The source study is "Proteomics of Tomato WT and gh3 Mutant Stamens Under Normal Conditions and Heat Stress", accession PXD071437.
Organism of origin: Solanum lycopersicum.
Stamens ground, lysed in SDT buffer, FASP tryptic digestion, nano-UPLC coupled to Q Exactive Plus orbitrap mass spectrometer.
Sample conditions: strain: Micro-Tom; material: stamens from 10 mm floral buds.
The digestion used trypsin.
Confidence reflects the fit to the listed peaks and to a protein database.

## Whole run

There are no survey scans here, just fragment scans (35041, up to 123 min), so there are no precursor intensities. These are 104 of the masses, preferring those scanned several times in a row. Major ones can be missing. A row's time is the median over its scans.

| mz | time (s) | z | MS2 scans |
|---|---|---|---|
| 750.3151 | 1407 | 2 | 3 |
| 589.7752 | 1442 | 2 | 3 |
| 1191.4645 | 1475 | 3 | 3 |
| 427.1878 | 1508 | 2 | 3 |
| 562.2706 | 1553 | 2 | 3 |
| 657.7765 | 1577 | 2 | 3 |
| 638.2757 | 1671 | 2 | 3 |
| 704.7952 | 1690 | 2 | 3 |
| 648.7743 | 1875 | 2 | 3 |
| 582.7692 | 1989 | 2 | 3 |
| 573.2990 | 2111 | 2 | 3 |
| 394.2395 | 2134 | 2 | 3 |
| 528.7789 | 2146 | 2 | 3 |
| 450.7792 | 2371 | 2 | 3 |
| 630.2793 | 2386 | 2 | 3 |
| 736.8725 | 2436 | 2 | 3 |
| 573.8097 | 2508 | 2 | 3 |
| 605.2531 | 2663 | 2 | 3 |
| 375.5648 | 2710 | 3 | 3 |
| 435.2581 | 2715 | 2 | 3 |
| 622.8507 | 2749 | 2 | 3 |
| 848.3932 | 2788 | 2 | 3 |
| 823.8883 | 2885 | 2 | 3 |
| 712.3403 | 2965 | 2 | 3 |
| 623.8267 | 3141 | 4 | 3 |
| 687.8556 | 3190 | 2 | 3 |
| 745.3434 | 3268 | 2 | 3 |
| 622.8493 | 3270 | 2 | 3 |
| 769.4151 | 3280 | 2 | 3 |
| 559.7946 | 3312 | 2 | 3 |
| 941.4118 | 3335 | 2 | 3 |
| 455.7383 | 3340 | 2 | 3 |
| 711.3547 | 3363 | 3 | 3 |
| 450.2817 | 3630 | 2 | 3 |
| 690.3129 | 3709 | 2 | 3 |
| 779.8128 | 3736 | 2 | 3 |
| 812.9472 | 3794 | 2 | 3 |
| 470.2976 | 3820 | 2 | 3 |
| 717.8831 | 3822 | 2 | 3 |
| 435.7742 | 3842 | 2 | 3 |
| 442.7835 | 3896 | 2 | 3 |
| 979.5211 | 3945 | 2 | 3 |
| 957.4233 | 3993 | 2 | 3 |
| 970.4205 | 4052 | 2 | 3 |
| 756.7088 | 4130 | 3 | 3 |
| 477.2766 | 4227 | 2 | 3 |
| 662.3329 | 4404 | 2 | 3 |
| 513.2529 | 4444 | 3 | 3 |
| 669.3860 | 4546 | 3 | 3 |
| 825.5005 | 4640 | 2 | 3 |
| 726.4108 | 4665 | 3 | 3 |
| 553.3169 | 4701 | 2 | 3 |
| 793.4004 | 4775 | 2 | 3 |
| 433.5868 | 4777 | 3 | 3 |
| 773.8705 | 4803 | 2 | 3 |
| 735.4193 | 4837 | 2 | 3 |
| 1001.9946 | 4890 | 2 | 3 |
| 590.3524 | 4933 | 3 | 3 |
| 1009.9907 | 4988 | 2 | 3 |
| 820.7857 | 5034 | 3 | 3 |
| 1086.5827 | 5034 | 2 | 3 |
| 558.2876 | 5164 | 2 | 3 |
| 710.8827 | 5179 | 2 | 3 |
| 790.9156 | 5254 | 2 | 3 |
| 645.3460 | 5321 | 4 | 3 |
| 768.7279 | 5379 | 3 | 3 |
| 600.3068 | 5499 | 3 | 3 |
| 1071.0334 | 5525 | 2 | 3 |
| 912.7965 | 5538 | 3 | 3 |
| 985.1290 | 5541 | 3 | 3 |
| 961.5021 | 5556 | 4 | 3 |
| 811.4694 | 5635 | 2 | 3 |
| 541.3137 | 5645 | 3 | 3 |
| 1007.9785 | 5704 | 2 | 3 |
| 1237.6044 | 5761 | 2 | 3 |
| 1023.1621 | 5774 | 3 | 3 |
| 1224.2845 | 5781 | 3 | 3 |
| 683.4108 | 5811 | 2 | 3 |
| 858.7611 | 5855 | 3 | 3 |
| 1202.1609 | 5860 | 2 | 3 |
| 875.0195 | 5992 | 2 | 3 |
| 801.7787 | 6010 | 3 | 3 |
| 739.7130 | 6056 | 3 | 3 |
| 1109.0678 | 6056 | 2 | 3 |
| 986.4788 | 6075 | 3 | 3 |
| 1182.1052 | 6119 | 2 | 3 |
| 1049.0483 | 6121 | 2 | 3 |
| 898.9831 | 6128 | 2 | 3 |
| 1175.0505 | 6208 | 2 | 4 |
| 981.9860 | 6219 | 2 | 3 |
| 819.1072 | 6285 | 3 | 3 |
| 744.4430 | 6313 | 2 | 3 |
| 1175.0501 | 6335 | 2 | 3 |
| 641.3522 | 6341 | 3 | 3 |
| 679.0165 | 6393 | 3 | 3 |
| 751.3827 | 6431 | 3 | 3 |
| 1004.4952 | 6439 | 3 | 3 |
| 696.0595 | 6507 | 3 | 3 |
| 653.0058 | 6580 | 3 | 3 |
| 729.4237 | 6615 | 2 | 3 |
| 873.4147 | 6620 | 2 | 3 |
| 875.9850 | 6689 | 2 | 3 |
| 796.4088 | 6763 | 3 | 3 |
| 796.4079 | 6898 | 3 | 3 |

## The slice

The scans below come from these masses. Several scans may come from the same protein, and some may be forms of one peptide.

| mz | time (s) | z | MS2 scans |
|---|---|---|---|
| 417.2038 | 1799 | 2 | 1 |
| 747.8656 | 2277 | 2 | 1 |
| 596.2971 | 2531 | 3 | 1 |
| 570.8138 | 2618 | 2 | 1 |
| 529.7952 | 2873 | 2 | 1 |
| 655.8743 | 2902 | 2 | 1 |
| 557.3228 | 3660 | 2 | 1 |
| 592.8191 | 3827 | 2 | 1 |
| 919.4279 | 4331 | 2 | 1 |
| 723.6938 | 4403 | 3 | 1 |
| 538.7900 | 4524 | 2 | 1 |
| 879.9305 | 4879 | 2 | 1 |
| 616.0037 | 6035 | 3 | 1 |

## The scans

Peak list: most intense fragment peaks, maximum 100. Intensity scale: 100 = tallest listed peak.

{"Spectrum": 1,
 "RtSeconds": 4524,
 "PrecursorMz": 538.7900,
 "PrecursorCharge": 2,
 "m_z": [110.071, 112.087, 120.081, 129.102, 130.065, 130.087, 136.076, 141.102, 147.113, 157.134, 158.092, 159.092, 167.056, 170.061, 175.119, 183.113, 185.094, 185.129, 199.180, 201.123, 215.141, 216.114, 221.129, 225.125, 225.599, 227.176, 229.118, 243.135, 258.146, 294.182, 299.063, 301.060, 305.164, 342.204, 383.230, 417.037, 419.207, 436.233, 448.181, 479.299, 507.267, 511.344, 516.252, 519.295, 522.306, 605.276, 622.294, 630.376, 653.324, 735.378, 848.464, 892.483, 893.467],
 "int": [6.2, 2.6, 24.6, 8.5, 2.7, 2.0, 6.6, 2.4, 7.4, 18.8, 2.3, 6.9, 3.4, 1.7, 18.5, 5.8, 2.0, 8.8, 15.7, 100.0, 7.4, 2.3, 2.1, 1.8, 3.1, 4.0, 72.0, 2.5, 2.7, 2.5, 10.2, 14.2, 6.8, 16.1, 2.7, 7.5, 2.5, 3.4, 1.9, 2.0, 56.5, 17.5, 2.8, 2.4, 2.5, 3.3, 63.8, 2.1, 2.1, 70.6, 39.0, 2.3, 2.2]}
Fragment ions: 112.087 -> Imm-R-NH3 | 120.081 -> Imm-F | 158.092 -> y1-NH3 | 175.119 -> y1 | 199.180 -> internal LL-CO | 201.123 -> a2 | 227.176 -> internal LL | 229.118 -> b2 | 305.164 -> y2-NH3 | 342.204 -> b3 | 419.207 -> y3-NH3 | 436.233 -> y3 | 448.181 -> internal DANF | 507.267 -> y4 | 622.294 -> y5 | 735.378 -> y6 | 848.464 -> y7
Proposed peptide: DLLLDANFR
Reliability: confident
From: Rhamnogalacturonase A/B/Epimerase-like pectate lyase domain-containing protein (LOC101265794, A0A3Q7F2N3)

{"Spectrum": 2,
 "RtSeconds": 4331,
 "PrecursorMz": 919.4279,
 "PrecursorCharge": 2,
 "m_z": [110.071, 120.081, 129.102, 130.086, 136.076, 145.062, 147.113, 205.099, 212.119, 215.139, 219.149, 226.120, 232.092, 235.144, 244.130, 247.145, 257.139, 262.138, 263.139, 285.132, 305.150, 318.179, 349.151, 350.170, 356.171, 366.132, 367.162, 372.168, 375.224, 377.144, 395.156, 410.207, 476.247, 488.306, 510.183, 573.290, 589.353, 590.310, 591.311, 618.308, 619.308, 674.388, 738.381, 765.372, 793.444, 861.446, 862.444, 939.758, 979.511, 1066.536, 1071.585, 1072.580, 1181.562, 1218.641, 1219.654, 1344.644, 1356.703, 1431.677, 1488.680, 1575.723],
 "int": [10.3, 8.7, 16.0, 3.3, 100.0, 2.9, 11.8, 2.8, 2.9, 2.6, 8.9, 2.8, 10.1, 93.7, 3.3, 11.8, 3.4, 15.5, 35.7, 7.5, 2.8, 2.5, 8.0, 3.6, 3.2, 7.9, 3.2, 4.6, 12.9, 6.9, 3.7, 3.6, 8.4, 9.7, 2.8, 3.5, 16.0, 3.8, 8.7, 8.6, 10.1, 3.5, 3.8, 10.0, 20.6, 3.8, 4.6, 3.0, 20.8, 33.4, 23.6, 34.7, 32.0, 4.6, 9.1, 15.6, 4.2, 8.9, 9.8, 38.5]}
Fragment ions: 120.081 -> Imm-F | 129.102 -> y1-H2O | 130.086 -> y1-NH3 | 136.076 -> Imm-Y | 145.062 -> internal SG | 147.113 -> y1 | 205.099 -> internal GF | 215.139 -> internal TL | 232.092 -> internal SGS | 235.144 -> a2 | 244.130 -> y2-H2O | 262.138 -> y2 | 263.139 -> b2 | 350.170 -> b3 | 366.132 -> internal SYD | 375.224 -> y3 | 395.156 -> internal SGSY | 488.306 -> y4 | 589.353 -> y5 | 793.444 -> y7 | 979.511 -> y9 | 1066.536 -> y10 | 1181.562 -> y11 | 1344.644 -> y12 | 1431.677 -> y13 | 1488.680 -> y14 | 1575.723 -> y15
Proposed peptide: YVSGSYDSGEGFTLLDK
Reliability: confident
From: Glucose-6-phosphate 1-dehydrogenase (A0A3Q7FC02)

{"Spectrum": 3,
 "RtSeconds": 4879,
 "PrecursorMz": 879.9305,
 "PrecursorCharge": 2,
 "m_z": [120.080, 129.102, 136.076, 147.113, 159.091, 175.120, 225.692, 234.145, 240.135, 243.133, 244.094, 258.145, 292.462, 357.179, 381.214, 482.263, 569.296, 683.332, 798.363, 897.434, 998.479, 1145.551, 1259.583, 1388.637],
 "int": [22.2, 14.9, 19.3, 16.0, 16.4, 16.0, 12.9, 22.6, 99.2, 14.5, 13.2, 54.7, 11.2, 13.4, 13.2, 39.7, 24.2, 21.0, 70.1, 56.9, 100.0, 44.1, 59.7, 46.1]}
Fragment ions: 120.080 -> Imm-F | 129.102 -> y1-H2O | 147.113 -> y1 | 234.145 -> y2 | 240.135 -> b3-H2O | 243.133 -> internal LE | 244.094 -> internal EN | 258.145 -> b3 | 357.179 -> internal LEN | 381.214 -> y3 | 482.263 -> y4 | 569.296 -> y5 | 683.332 -> y6 | 798.363 -> y7 | 897.434 -> y8 | 998.479 -> y9 | 1145.551 -> y10 | 1259.583 -> y11 | 1388.637 -> y12
Proposed peptide: GSLLENFTVDNSTFSK
Reliability: confident
From: Uncharacterized protein (A0A3Q7J1E5)

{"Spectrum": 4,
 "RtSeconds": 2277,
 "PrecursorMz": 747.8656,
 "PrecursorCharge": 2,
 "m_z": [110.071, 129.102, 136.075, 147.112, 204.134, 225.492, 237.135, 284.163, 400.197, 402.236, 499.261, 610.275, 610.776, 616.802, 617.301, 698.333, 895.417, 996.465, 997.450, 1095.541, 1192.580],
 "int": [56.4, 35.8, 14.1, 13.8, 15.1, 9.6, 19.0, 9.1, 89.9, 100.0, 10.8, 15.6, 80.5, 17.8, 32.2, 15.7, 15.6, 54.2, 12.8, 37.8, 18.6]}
Fragment ions: 110.071 -> Imm-H | 129.102 -> y1-H2O | 136.075 -> Imm-Y | 147.112 -> y1 | 204.134 -> y2 | 237.135 -> internal HV | 400.197 -> b3 | 402.236 -> y4 | 499.261 -> b4 | 616.802 -> y12 2+ | 698.333 -> y13 2+ | 895.417 -> y9 | 996.465 -> y10 | 1095.541 -> y11
Proposed peptide: VYHVTSYGADPTGK
Reliability: confident
From: Rhamnogalacturonase A/B/Epimerase-like pectate lyase domain-containing protein (LOC101265794, A0A3Q7F2N3)

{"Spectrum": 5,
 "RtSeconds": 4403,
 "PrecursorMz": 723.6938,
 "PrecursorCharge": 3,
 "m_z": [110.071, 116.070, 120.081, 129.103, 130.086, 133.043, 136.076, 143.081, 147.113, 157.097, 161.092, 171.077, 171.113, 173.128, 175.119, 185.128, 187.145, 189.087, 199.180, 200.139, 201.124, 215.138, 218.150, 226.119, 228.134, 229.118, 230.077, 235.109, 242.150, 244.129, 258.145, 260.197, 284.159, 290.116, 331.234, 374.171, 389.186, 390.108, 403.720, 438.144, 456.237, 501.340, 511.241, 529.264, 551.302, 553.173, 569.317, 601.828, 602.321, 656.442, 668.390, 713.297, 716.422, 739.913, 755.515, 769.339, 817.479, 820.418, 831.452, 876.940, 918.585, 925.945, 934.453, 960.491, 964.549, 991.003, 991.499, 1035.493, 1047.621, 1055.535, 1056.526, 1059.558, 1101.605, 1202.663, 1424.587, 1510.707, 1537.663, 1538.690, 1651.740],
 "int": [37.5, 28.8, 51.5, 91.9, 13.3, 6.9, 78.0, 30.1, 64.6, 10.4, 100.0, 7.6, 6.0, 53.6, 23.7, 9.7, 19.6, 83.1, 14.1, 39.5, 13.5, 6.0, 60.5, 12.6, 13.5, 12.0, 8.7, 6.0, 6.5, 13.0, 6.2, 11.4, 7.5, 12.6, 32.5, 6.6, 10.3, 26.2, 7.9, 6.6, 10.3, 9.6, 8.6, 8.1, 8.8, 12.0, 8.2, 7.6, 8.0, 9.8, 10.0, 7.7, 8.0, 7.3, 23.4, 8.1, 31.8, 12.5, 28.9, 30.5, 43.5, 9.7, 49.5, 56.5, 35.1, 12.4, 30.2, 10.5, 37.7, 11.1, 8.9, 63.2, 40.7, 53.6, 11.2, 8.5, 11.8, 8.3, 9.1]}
Fragment ions: 110.071 -> Imm-H | 120.081 -> Imm-F | 129.103 -> y1-H2O | 130.086 -> y1-NH3 | 133.043 -> Imm-C(cam) | 136.076 -> Imm-Y | 147.113 -> y1 | 161.092 -> a2 | 171.077 -> b2-H2O | 171.113 -> internal GI | 185.128 -> internal IA | 187.145 -> internal IT-CO | 189.087 -> b2 | 200.139 -> y2-H2O | 201.124 -> y2-NH3 | 215.138 -> internal IT | 218.150 -> y2 | 229.118 -> internal ID | 230.077 -> internal DN | 284.159 -> b3-H2O | 331.234 -> y3 | 390.108 -> internal DNC(cam) | 438.144 -> internal NC(cam)Y | 501.340 -> y5 | 551.302 -> y10 2+ | 553.173 -> internal DNC(cam)Y | 601.828 -> y11 2+ | 769.339 -> b13-NH3 2+ | 817.479 -> y8 | 876.940 -> y15 2+ | 925.945 -> y16-NH3 2+ | 934.453 -> y16 2+ | 964.549 -> y9 | 991.003 -> y17 2+ | 1101.605 -> y10 | 1202.663 -> y11 | 1537.663 -> b13-NH3
Proposed peptide: TSIDNC(cam)YITHFTTNGIIAK
Reliability: confident
From: Rhamnogalacturonase A/B/Epimerase-like pectate lyase domain-containing protein (LOC101265794, A0A3Q7F2N3)
Probable co-eluting peptide: GVDKEYVLLLAAR, 2+, precursor 723.92. Ions: 157.097 -> b2 | 175.119 -> y1 | 529.264 -> b5 | 656.442 -> y6 | 755.515 -> y7 | 1047.621 -> y9

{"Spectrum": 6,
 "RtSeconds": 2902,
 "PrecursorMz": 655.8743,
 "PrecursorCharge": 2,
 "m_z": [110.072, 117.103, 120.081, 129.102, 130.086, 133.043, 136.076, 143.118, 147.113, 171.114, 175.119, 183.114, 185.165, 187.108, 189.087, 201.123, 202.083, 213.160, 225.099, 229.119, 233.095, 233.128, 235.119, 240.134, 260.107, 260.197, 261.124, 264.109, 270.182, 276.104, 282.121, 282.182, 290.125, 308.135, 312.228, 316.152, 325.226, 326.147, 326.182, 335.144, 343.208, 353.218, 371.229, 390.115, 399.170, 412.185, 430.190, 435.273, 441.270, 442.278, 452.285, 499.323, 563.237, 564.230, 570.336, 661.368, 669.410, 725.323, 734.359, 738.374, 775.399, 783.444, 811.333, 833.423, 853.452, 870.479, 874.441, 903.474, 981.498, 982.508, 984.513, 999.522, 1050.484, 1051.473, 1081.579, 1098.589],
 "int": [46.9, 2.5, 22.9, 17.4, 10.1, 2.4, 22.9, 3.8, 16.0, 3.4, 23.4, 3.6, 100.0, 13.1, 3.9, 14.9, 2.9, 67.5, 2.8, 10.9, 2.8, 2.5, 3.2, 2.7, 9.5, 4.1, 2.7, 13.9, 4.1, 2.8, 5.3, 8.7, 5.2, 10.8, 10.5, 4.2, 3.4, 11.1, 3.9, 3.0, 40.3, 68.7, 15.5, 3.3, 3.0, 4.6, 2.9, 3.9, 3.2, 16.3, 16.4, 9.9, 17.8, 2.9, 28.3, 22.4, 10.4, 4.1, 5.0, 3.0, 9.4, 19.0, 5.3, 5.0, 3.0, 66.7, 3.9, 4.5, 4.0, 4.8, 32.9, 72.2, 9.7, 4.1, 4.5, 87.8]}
Fragment ions: 175.119 -> y1 | 185.165 -> a2 | 201.123 -> internal VE-CO | 202.083 -> internal SN | 213.160 -> b2 | 229.119 -> internal VE | 312.228 -> b3 | 316.152 -> internal VES | 326.182 -> y3-NH3 | 343.208 -> y3 | 430.190 -> internal VESN | 441.270 -> b4 | 442.278 -> y4 | 570.336 -> y5 | 669.410 -> y6 | 783.444 -> y7 | 853.452 -> y8-NH3 | 870.479 -> y8 | 999.522 -> y9 | 1098.589 -> y10
Proposed peptide: VIVESNVQVPAR
Reliability: confident
From: Rhamnogalacturonase A/B/Epimerase-like pectate lyase domain-containing protein (LOC101265794, A0A3Q7F2N3)
Probable co-eluting peptide: STHPDWSPAAIK, 2+, precursor 655.33. Ions: 147.113 -> y1 | 189.087 -> b2 | 260.197 -> y2 | 326.147 -> b3 | 499.323 -> y5 | 811.333 -> b7 | 984.513 -> y9

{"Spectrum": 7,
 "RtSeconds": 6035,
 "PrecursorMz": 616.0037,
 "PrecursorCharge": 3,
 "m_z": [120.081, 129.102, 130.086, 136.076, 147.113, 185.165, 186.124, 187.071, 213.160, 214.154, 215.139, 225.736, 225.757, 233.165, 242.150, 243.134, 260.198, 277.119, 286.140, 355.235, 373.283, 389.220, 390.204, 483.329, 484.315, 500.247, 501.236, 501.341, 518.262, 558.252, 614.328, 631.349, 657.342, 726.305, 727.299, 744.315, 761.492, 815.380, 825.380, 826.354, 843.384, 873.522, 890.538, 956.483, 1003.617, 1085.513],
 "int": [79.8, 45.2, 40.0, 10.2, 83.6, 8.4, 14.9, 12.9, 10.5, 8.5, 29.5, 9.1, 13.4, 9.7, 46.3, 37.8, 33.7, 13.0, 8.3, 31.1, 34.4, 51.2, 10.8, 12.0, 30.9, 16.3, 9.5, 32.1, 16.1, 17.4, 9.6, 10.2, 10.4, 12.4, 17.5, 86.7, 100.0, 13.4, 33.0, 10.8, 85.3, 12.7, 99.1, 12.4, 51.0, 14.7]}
Fragment ions: 120.081 -> Imm-F | 129.102 -> y1-H2O | 130.086 -> y1-NH3 | 147.113 -> y1 | 185.165 -> internal VL-CO | 186.124 -> b2 | 187.071 -> internal EG | 213.160 -> internal VL | 214.154 -> internal LQ-CO | 215.139 -> internal LE-CO | 242.150 -> internal LQ | 243.134 -> internal LE | 260.198 -> y2 | 277.119 -> internal EF | 286.140 -> internal GEV | 355.235 -> internal LQL | 373.283 -> y3 | 389.220 -> internal FLQ | 390.204 -> internal LEF | 483.329 -> y4-H2O | 484.315 -> y4-NH3 | 501.341 -> y4 | 518.262 -> internal EFLQ | 558.252 -> b5 | 726.305 -> b7-H2O | 727.299 -> b7-NH3 | 744.315 -> b7 | 761.492 -> y6 | 825.380 -> b8-H2O | 826.354 -> b8-NH3 | 843.384 -> b8 | 890.538 -> y7 | 956.483 -> b9 | 1003.617 -> y8 | 1085.513 -> b10
Proposed peptide: GKENEGEVLEFLQLIK
Reliability: confident
From: Glucose-6-phosphate 1-dehydrogenase (A0A3Q7FC02)

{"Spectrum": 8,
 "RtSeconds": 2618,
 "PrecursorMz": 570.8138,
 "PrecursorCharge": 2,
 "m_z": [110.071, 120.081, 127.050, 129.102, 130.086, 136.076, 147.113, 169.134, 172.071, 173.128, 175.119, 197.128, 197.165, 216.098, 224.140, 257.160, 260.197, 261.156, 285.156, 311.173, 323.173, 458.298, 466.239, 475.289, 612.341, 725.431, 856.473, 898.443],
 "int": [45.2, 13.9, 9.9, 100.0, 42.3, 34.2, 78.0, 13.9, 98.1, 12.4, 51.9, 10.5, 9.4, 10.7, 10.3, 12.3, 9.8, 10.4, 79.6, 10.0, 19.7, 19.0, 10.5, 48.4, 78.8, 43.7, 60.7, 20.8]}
Fragment ions: 110.071 -> Imm-H | 129.102 -> y1-H2O | 130.086 -> y1-NH3 | 147.113 -> y1 | 172.071 -> b2 | 216.098 -> internal GGT | 257.160 -> a3 | 260.197 -> y2 | 285.156 -> b3 | 475.289 -> y5 | 612.341 -> y6 | 725.431 -> y7 | 856.473 -> y8
Proposed peptide: GNLMIHGGTLK
Reliability: confident
From: Rhamnogalacturonase A/B/Epimerase-like pectate lyase domain-containing protein (LOC101265794, A0A3Q7F2N3)

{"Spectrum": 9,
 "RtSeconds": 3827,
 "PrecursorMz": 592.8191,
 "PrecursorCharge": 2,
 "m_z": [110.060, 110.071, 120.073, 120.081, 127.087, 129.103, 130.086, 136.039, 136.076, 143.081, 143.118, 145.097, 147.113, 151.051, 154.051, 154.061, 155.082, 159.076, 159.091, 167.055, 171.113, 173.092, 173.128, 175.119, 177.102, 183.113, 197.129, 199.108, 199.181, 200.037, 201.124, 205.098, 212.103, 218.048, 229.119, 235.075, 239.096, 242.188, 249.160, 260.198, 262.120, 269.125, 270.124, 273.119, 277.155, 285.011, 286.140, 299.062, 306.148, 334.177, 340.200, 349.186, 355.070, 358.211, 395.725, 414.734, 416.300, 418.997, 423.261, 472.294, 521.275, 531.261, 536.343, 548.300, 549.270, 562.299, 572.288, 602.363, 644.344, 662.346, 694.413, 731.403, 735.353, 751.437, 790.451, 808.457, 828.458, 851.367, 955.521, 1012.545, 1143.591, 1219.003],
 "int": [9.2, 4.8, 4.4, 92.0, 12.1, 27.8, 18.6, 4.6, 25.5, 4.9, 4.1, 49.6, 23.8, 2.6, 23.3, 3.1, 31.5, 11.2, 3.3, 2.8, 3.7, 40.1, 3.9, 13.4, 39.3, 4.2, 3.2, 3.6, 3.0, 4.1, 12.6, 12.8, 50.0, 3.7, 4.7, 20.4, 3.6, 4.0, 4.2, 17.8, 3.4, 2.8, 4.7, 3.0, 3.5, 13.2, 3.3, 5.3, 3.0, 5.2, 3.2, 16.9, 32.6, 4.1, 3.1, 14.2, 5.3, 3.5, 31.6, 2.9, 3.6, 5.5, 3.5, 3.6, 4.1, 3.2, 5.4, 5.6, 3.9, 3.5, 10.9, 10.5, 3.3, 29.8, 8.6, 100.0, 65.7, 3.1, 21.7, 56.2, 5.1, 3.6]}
Fragment ions: 120.081 -> Imm-F | 129.103 -> y1-H2O | 130.086 -> y1-NH3 | 136.076 -> Imm-Y | 143.118 -> internal GI-CO | 145.097 -> a2 | 147.113 -> y1 | 155.082 -> b2-H2O | 159.076 -> internal TG | 171.113 -> internal GI | 173.092 -> b2 | 177.102 -> internal GF-CO | 205.098 -> internal GF | 212.103 -> b3-H2O | 242.188 -> y2-H2O | 249.160 -> internal IY-CO | 260.198 -> y2 | 262.120 -> internal GFG | 273.119 -> internal GGTG | 277.155 -> internal IY | 334.177 -> internal GIY | 395.725 -> y8-H2O 2+ | 423.261 -> y3 | 536.343 -> y4 | 548.300 -> y11-H2O 2+ | 694.413 -> y6 | 751.437 -> y7 | 790.451 -> y8-H2O | 808.457 -> y8 | 955.521 -> y9 | 1012.545 -> y10
Proposed peptide: ATGFGGTGIYLK
Reliability: confident
From: Rhamnogalacturonase A/B/Epimerase-like pectate lyase domain-containing protein (LOC101265794, A0A3Q7F2N3)

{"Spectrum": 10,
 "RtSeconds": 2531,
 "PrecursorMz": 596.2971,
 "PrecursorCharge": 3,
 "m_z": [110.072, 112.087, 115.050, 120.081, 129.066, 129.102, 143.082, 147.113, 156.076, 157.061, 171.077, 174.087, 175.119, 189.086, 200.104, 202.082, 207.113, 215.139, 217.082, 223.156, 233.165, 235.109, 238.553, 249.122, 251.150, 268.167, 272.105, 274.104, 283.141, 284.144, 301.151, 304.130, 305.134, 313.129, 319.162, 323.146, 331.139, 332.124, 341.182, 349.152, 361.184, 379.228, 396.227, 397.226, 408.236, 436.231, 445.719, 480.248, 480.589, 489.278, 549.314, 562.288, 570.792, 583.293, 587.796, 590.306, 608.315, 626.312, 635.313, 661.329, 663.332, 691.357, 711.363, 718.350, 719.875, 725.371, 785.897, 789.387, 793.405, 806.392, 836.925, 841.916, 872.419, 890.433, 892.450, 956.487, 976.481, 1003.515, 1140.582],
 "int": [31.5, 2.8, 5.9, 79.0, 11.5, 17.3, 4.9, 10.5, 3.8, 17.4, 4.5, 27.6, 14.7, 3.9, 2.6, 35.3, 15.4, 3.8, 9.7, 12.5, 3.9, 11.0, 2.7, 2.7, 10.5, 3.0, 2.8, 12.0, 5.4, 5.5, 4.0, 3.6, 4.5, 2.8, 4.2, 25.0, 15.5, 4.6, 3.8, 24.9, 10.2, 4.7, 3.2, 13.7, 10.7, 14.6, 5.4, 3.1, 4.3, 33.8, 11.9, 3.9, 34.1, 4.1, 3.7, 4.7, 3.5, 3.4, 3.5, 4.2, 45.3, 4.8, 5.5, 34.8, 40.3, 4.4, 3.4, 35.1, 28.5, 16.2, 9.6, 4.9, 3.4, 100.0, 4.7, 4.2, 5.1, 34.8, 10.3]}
Fragment ions: 110.072 -> Imm-H | 112.087 -> Imm-R-NH3 | 115.050 -> internal GG | 120.081 -> Imm-F | 129.066 -> internal AG | 174.087 -> a2 | 175.119 -> y1 | 202.082 -> b2 | 207.113 -> internal SF-CO | 215.139 -> internal IT | 223.156 -> internal HI-CO | 235.109 -> internal SF | 251.150 -> internal HI | 301.151 -> internal GDK | 323.146 -> internal GQH | 331.139 -> b3-H2O | 332.124 -> b3-NH3 | 349.152 -> b3 | 361.184 -> y3 | 436.231 -> internal LGQH | 445.719 -> y9 2+ | 489.278 -> y4 | 570.792 -> y11 2+ | 583.293 -> b12-H2O 2+ | 626.312 -> y12-NH3 2+ | 661.329 -> y6 | 663.332 -> y13 2+ | 711.363 -> y14-NH3 2+ | 718.350 -> y7 | 719.875 -> y14 2+ | 789.387 -> y8 | 793.405 -> y15 2+ | 836.925 -> y16 2+ | 872.419 -> y9-H2O | 890.433 -> y9 | 1003.515 -> y10 | 1140.582 -> y11
Proposed peptide: NSFLGQHITAGGDKGER
Reliability: confident
From: Rhamnogalacturonase A/B/Epimerase-like pectate lyase domain-containing protein (LOC101265794, A0A3Q7F2N3)

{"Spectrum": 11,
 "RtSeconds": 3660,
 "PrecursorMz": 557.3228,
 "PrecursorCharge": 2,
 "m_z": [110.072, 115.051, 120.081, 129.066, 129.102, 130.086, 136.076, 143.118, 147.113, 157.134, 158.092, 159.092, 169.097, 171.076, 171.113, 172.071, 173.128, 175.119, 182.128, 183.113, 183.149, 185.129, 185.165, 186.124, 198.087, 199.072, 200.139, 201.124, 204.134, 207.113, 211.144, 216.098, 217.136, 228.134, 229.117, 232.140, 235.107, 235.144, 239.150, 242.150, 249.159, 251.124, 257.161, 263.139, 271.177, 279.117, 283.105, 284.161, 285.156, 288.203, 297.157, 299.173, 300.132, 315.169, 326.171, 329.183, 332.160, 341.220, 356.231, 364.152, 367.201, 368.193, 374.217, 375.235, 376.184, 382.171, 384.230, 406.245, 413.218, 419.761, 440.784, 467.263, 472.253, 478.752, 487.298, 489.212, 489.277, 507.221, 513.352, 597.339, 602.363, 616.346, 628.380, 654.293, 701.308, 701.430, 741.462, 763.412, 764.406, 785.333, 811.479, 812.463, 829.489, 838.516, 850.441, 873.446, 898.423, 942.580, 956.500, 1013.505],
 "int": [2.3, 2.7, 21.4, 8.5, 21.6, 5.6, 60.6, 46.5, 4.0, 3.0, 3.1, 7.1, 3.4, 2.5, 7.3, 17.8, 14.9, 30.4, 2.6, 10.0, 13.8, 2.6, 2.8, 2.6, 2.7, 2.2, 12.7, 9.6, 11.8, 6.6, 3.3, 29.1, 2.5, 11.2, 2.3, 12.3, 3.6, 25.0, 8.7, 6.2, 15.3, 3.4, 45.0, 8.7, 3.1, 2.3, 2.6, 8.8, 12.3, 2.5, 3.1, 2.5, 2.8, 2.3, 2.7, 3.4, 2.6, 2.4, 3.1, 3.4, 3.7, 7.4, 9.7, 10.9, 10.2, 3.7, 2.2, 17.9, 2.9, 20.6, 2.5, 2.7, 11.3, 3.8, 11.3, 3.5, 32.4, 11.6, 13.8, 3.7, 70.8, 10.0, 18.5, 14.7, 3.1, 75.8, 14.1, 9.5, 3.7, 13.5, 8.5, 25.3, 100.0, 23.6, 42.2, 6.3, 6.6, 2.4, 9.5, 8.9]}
Fragment ions: 115.051 -> b2 | 158.092 -> y1-NH3 | 172.071 -> b3 | 175.119 -> y1 | 228.134 -> internal GGI | 257.161 -> a4 | 271.177 -> y2-NH3 | 285.156 -> b4 | 288.203 -> y2 | 299.173 -> internal GIQ | 341.220 -> internal IQV | 375.235 -> y3 | 406.245 -> y7-H2O 2+ | 413.218 -> b5 | 472.253 -> y4-NH3 | 489.277 -> y4 | 602.363 -> y5 | 701.430 -> y6 | 811.479 -> y7-H2O | 812.463 -> y7-NH3 | 829.489 -> y7 | 942.580 -> y8
Proposed peptide: GGGIQVINSLR
Reliability: confident
From: Rhamnogalacturonase A/B/Epimerase-like pectate lyase domain-containing protein (LOC101265794, A0A3Q7F2N3)
Probable co-eluting peptide: YLPLDLRPK, 2+, precursor 557.83. Ions: 147.113 -> y1 | 513.352 -> y4 | 628.380 -> y5 | 741.462 -> y6 | 838.516 -> y7

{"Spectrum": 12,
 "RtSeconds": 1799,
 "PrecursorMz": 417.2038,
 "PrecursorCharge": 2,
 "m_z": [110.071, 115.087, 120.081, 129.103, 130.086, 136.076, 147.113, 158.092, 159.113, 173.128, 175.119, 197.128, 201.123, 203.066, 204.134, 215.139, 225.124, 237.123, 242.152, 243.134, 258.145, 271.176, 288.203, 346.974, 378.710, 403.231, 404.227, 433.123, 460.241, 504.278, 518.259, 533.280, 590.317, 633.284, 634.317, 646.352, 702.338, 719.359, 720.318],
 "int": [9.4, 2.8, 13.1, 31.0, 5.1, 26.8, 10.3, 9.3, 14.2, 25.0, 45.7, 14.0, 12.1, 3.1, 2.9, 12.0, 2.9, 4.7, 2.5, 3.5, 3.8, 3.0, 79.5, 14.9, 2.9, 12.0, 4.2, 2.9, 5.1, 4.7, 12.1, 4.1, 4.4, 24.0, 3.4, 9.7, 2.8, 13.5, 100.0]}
Fragment ions: 158.092 -> y1-NH3 | 173.128 -> a2 | 175.119 -> y1 | 201.123 -> b2 | 203.066 -> internal SD | 271.176 -> y2-NH3 | 288.203 -> y2 | 403.231 -> y3 | 433.123 -> internal SDDD | 518.259 -> y4 | 633.284 -> y5 | 720.318 -> y6
Proposed peptide: ISDDDLR
Reliability: likely
Other contenders: LSDDDIR (unlikely)
From: Glucose-6-phosphate 1-dehydrogenase (A0A3Q7FC02)

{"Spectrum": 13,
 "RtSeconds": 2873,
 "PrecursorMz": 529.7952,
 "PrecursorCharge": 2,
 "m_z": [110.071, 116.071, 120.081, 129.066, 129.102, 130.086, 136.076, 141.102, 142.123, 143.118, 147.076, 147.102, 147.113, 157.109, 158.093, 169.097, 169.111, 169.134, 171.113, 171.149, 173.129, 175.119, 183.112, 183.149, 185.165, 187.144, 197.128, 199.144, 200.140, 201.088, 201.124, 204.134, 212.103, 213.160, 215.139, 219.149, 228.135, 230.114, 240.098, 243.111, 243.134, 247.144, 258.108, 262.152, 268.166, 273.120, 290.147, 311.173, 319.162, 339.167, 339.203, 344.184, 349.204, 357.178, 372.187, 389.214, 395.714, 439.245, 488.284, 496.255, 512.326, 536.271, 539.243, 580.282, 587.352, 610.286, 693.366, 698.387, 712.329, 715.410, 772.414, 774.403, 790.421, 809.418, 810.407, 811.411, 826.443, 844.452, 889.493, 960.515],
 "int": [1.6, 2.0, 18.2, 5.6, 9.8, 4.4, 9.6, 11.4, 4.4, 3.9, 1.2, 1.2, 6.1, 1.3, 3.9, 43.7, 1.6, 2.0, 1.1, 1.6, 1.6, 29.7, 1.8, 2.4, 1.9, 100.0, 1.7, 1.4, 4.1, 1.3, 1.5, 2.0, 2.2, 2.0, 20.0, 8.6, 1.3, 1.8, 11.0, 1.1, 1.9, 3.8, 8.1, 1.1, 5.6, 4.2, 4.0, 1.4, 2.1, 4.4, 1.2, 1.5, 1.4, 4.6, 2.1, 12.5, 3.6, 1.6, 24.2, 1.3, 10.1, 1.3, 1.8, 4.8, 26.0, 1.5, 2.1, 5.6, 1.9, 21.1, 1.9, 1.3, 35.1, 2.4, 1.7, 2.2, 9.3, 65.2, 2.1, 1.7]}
Fragment ions: 157.109 -> y1-H2O | 158.093 -> y1-NH3 | 171.149 -> internal VV-CO | 175.119 -> y1 | 187.144 -> a2 | 197.128 -> b2-H2O | 199.144 -> internal VV | 200.140 -> internal QV-CO | 215.139 -> b2 | 228.135 -> internal QV | 230.114 -> internal EQ-CO | 240.098 -> internal EQ-H2O | 243.134 -> internal IE | 258.108 -> internal EQ | 273.120 -> y2-NH3 | 290.147 -> y2 | 339.167 -> internal EQV-H2O | 344.184 -> b3 | 349.204 -> y6-H2O 2+ | 357.178 -> internal EQV | 372.187 -> y3-NH3 | 389.214 -> y3 | 488.284 -> y4 | 587.352 -> y5 | 698.387 -> y6-NH3 | 715.410 -> y6 | 826.443 -> y7-H2O | 844.452 -> y7
Proposed peptide: TIEQVVVDR
Reliability: confident
From: Rhamnogalacturonase A/B/Epimerase-like pectate lyase domain-containing protein (LOC101265794, A0A3Q7F2N3)

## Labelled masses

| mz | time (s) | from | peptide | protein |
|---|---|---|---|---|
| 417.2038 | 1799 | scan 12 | ISDDDLR (I or L uncertain) | Glucose-6-phosphate 1-dehydrogenase (A0A3Q7FC02) |
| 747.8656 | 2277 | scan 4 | VYHVTSYGADPTGK | Rhamnogalacturonase A/B/Epimerase-like pectate lyase domain-containing protein (A0A3Q7F2N3) |
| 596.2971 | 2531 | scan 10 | NSFLGQHITAGGDKGER | Rhamnogalacturonase A/B/Epimerase-like pectate lyase domain-containing protein (A0A3Q7F2N3) |
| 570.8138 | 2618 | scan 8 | GNLMIHGGTLK | Rhamnogalacturonase A/B/Epimerase-like pectate lyase domain-containing protein (A0A3Q7F2N3) |
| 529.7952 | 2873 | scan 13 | TIEQVVVDR | Rhamnogalacturonase A/B/Epimerase-like pectate lyase domain-containing protein (A0A3Q7F2N3) |
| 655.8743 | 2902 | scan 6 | VIVESNVQVPAR | Rhamnogalacturonase A/B/Epimerase-like pectate lyase domain-containing protein (A0A3Q7F2N3) |
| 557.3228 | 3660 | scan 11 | GGGIQVINSLR | Rhamnogalacturonase A/B/Epimerase-like pectate lyase domain-containing protein (A0A3Q7F2N3) |
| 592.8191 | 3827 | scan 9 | ATGFGGTGIYLK | Rhamnogalacturonase A/B/Epimerase-like pectate lyase domain-containing protein (A0A3Q7F2N3) |
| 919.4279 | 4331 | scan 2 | YVSGSYDSGEGFTLLDK | Glucose-6-phosphate 1-dehydrogenase (A0A3Q7FC02) |
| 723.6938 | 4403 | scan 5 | TSIDNC(cam)YITHFTTNGIIAK | Rhamnogalacturonase A/B/Epimerase-like pectate lyase domain-containing protein (A0A3Q7F2N3) |
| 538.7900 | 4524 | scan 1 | DLLLDANFR | Rhamnogalacturonase A/B/Epimerase-like pectate lyase domain-containing protein (A0A3Q7F2N3) |
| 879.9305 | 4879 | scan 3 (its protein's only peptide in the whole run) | GSLLENFTVDNSTFSK | Uncharacterized protein (A0A3Q7J1E5) (rests on one peptide) |
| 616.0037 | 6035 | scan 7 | GKENEGEVLEFLQLIK | Glucose-6-phosphate 1-dehydrogenase (A0A3Q7FC02) |

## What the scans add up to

- Scans 1, 4, 5, 6, 8, 9, 10, 11 and 13: 9 peptides of Rhamnogalacturonase A/B/Epimerase-like pectate lyase domain-containing protein (LOC101265794, A0A3Q7F2N3). These scans cover residues 76-89, 145-155, 188-226, 235-251, 297-308, 388-396 and 461-472 of its 481 residues.
- Scans 2, 7 and 12: 3 peptides of Glucose-6-phosphate 1-dehydrogenase (A0A3Q7FC02). These scans cover residues 74-80 and 90-122 of its 524 residues.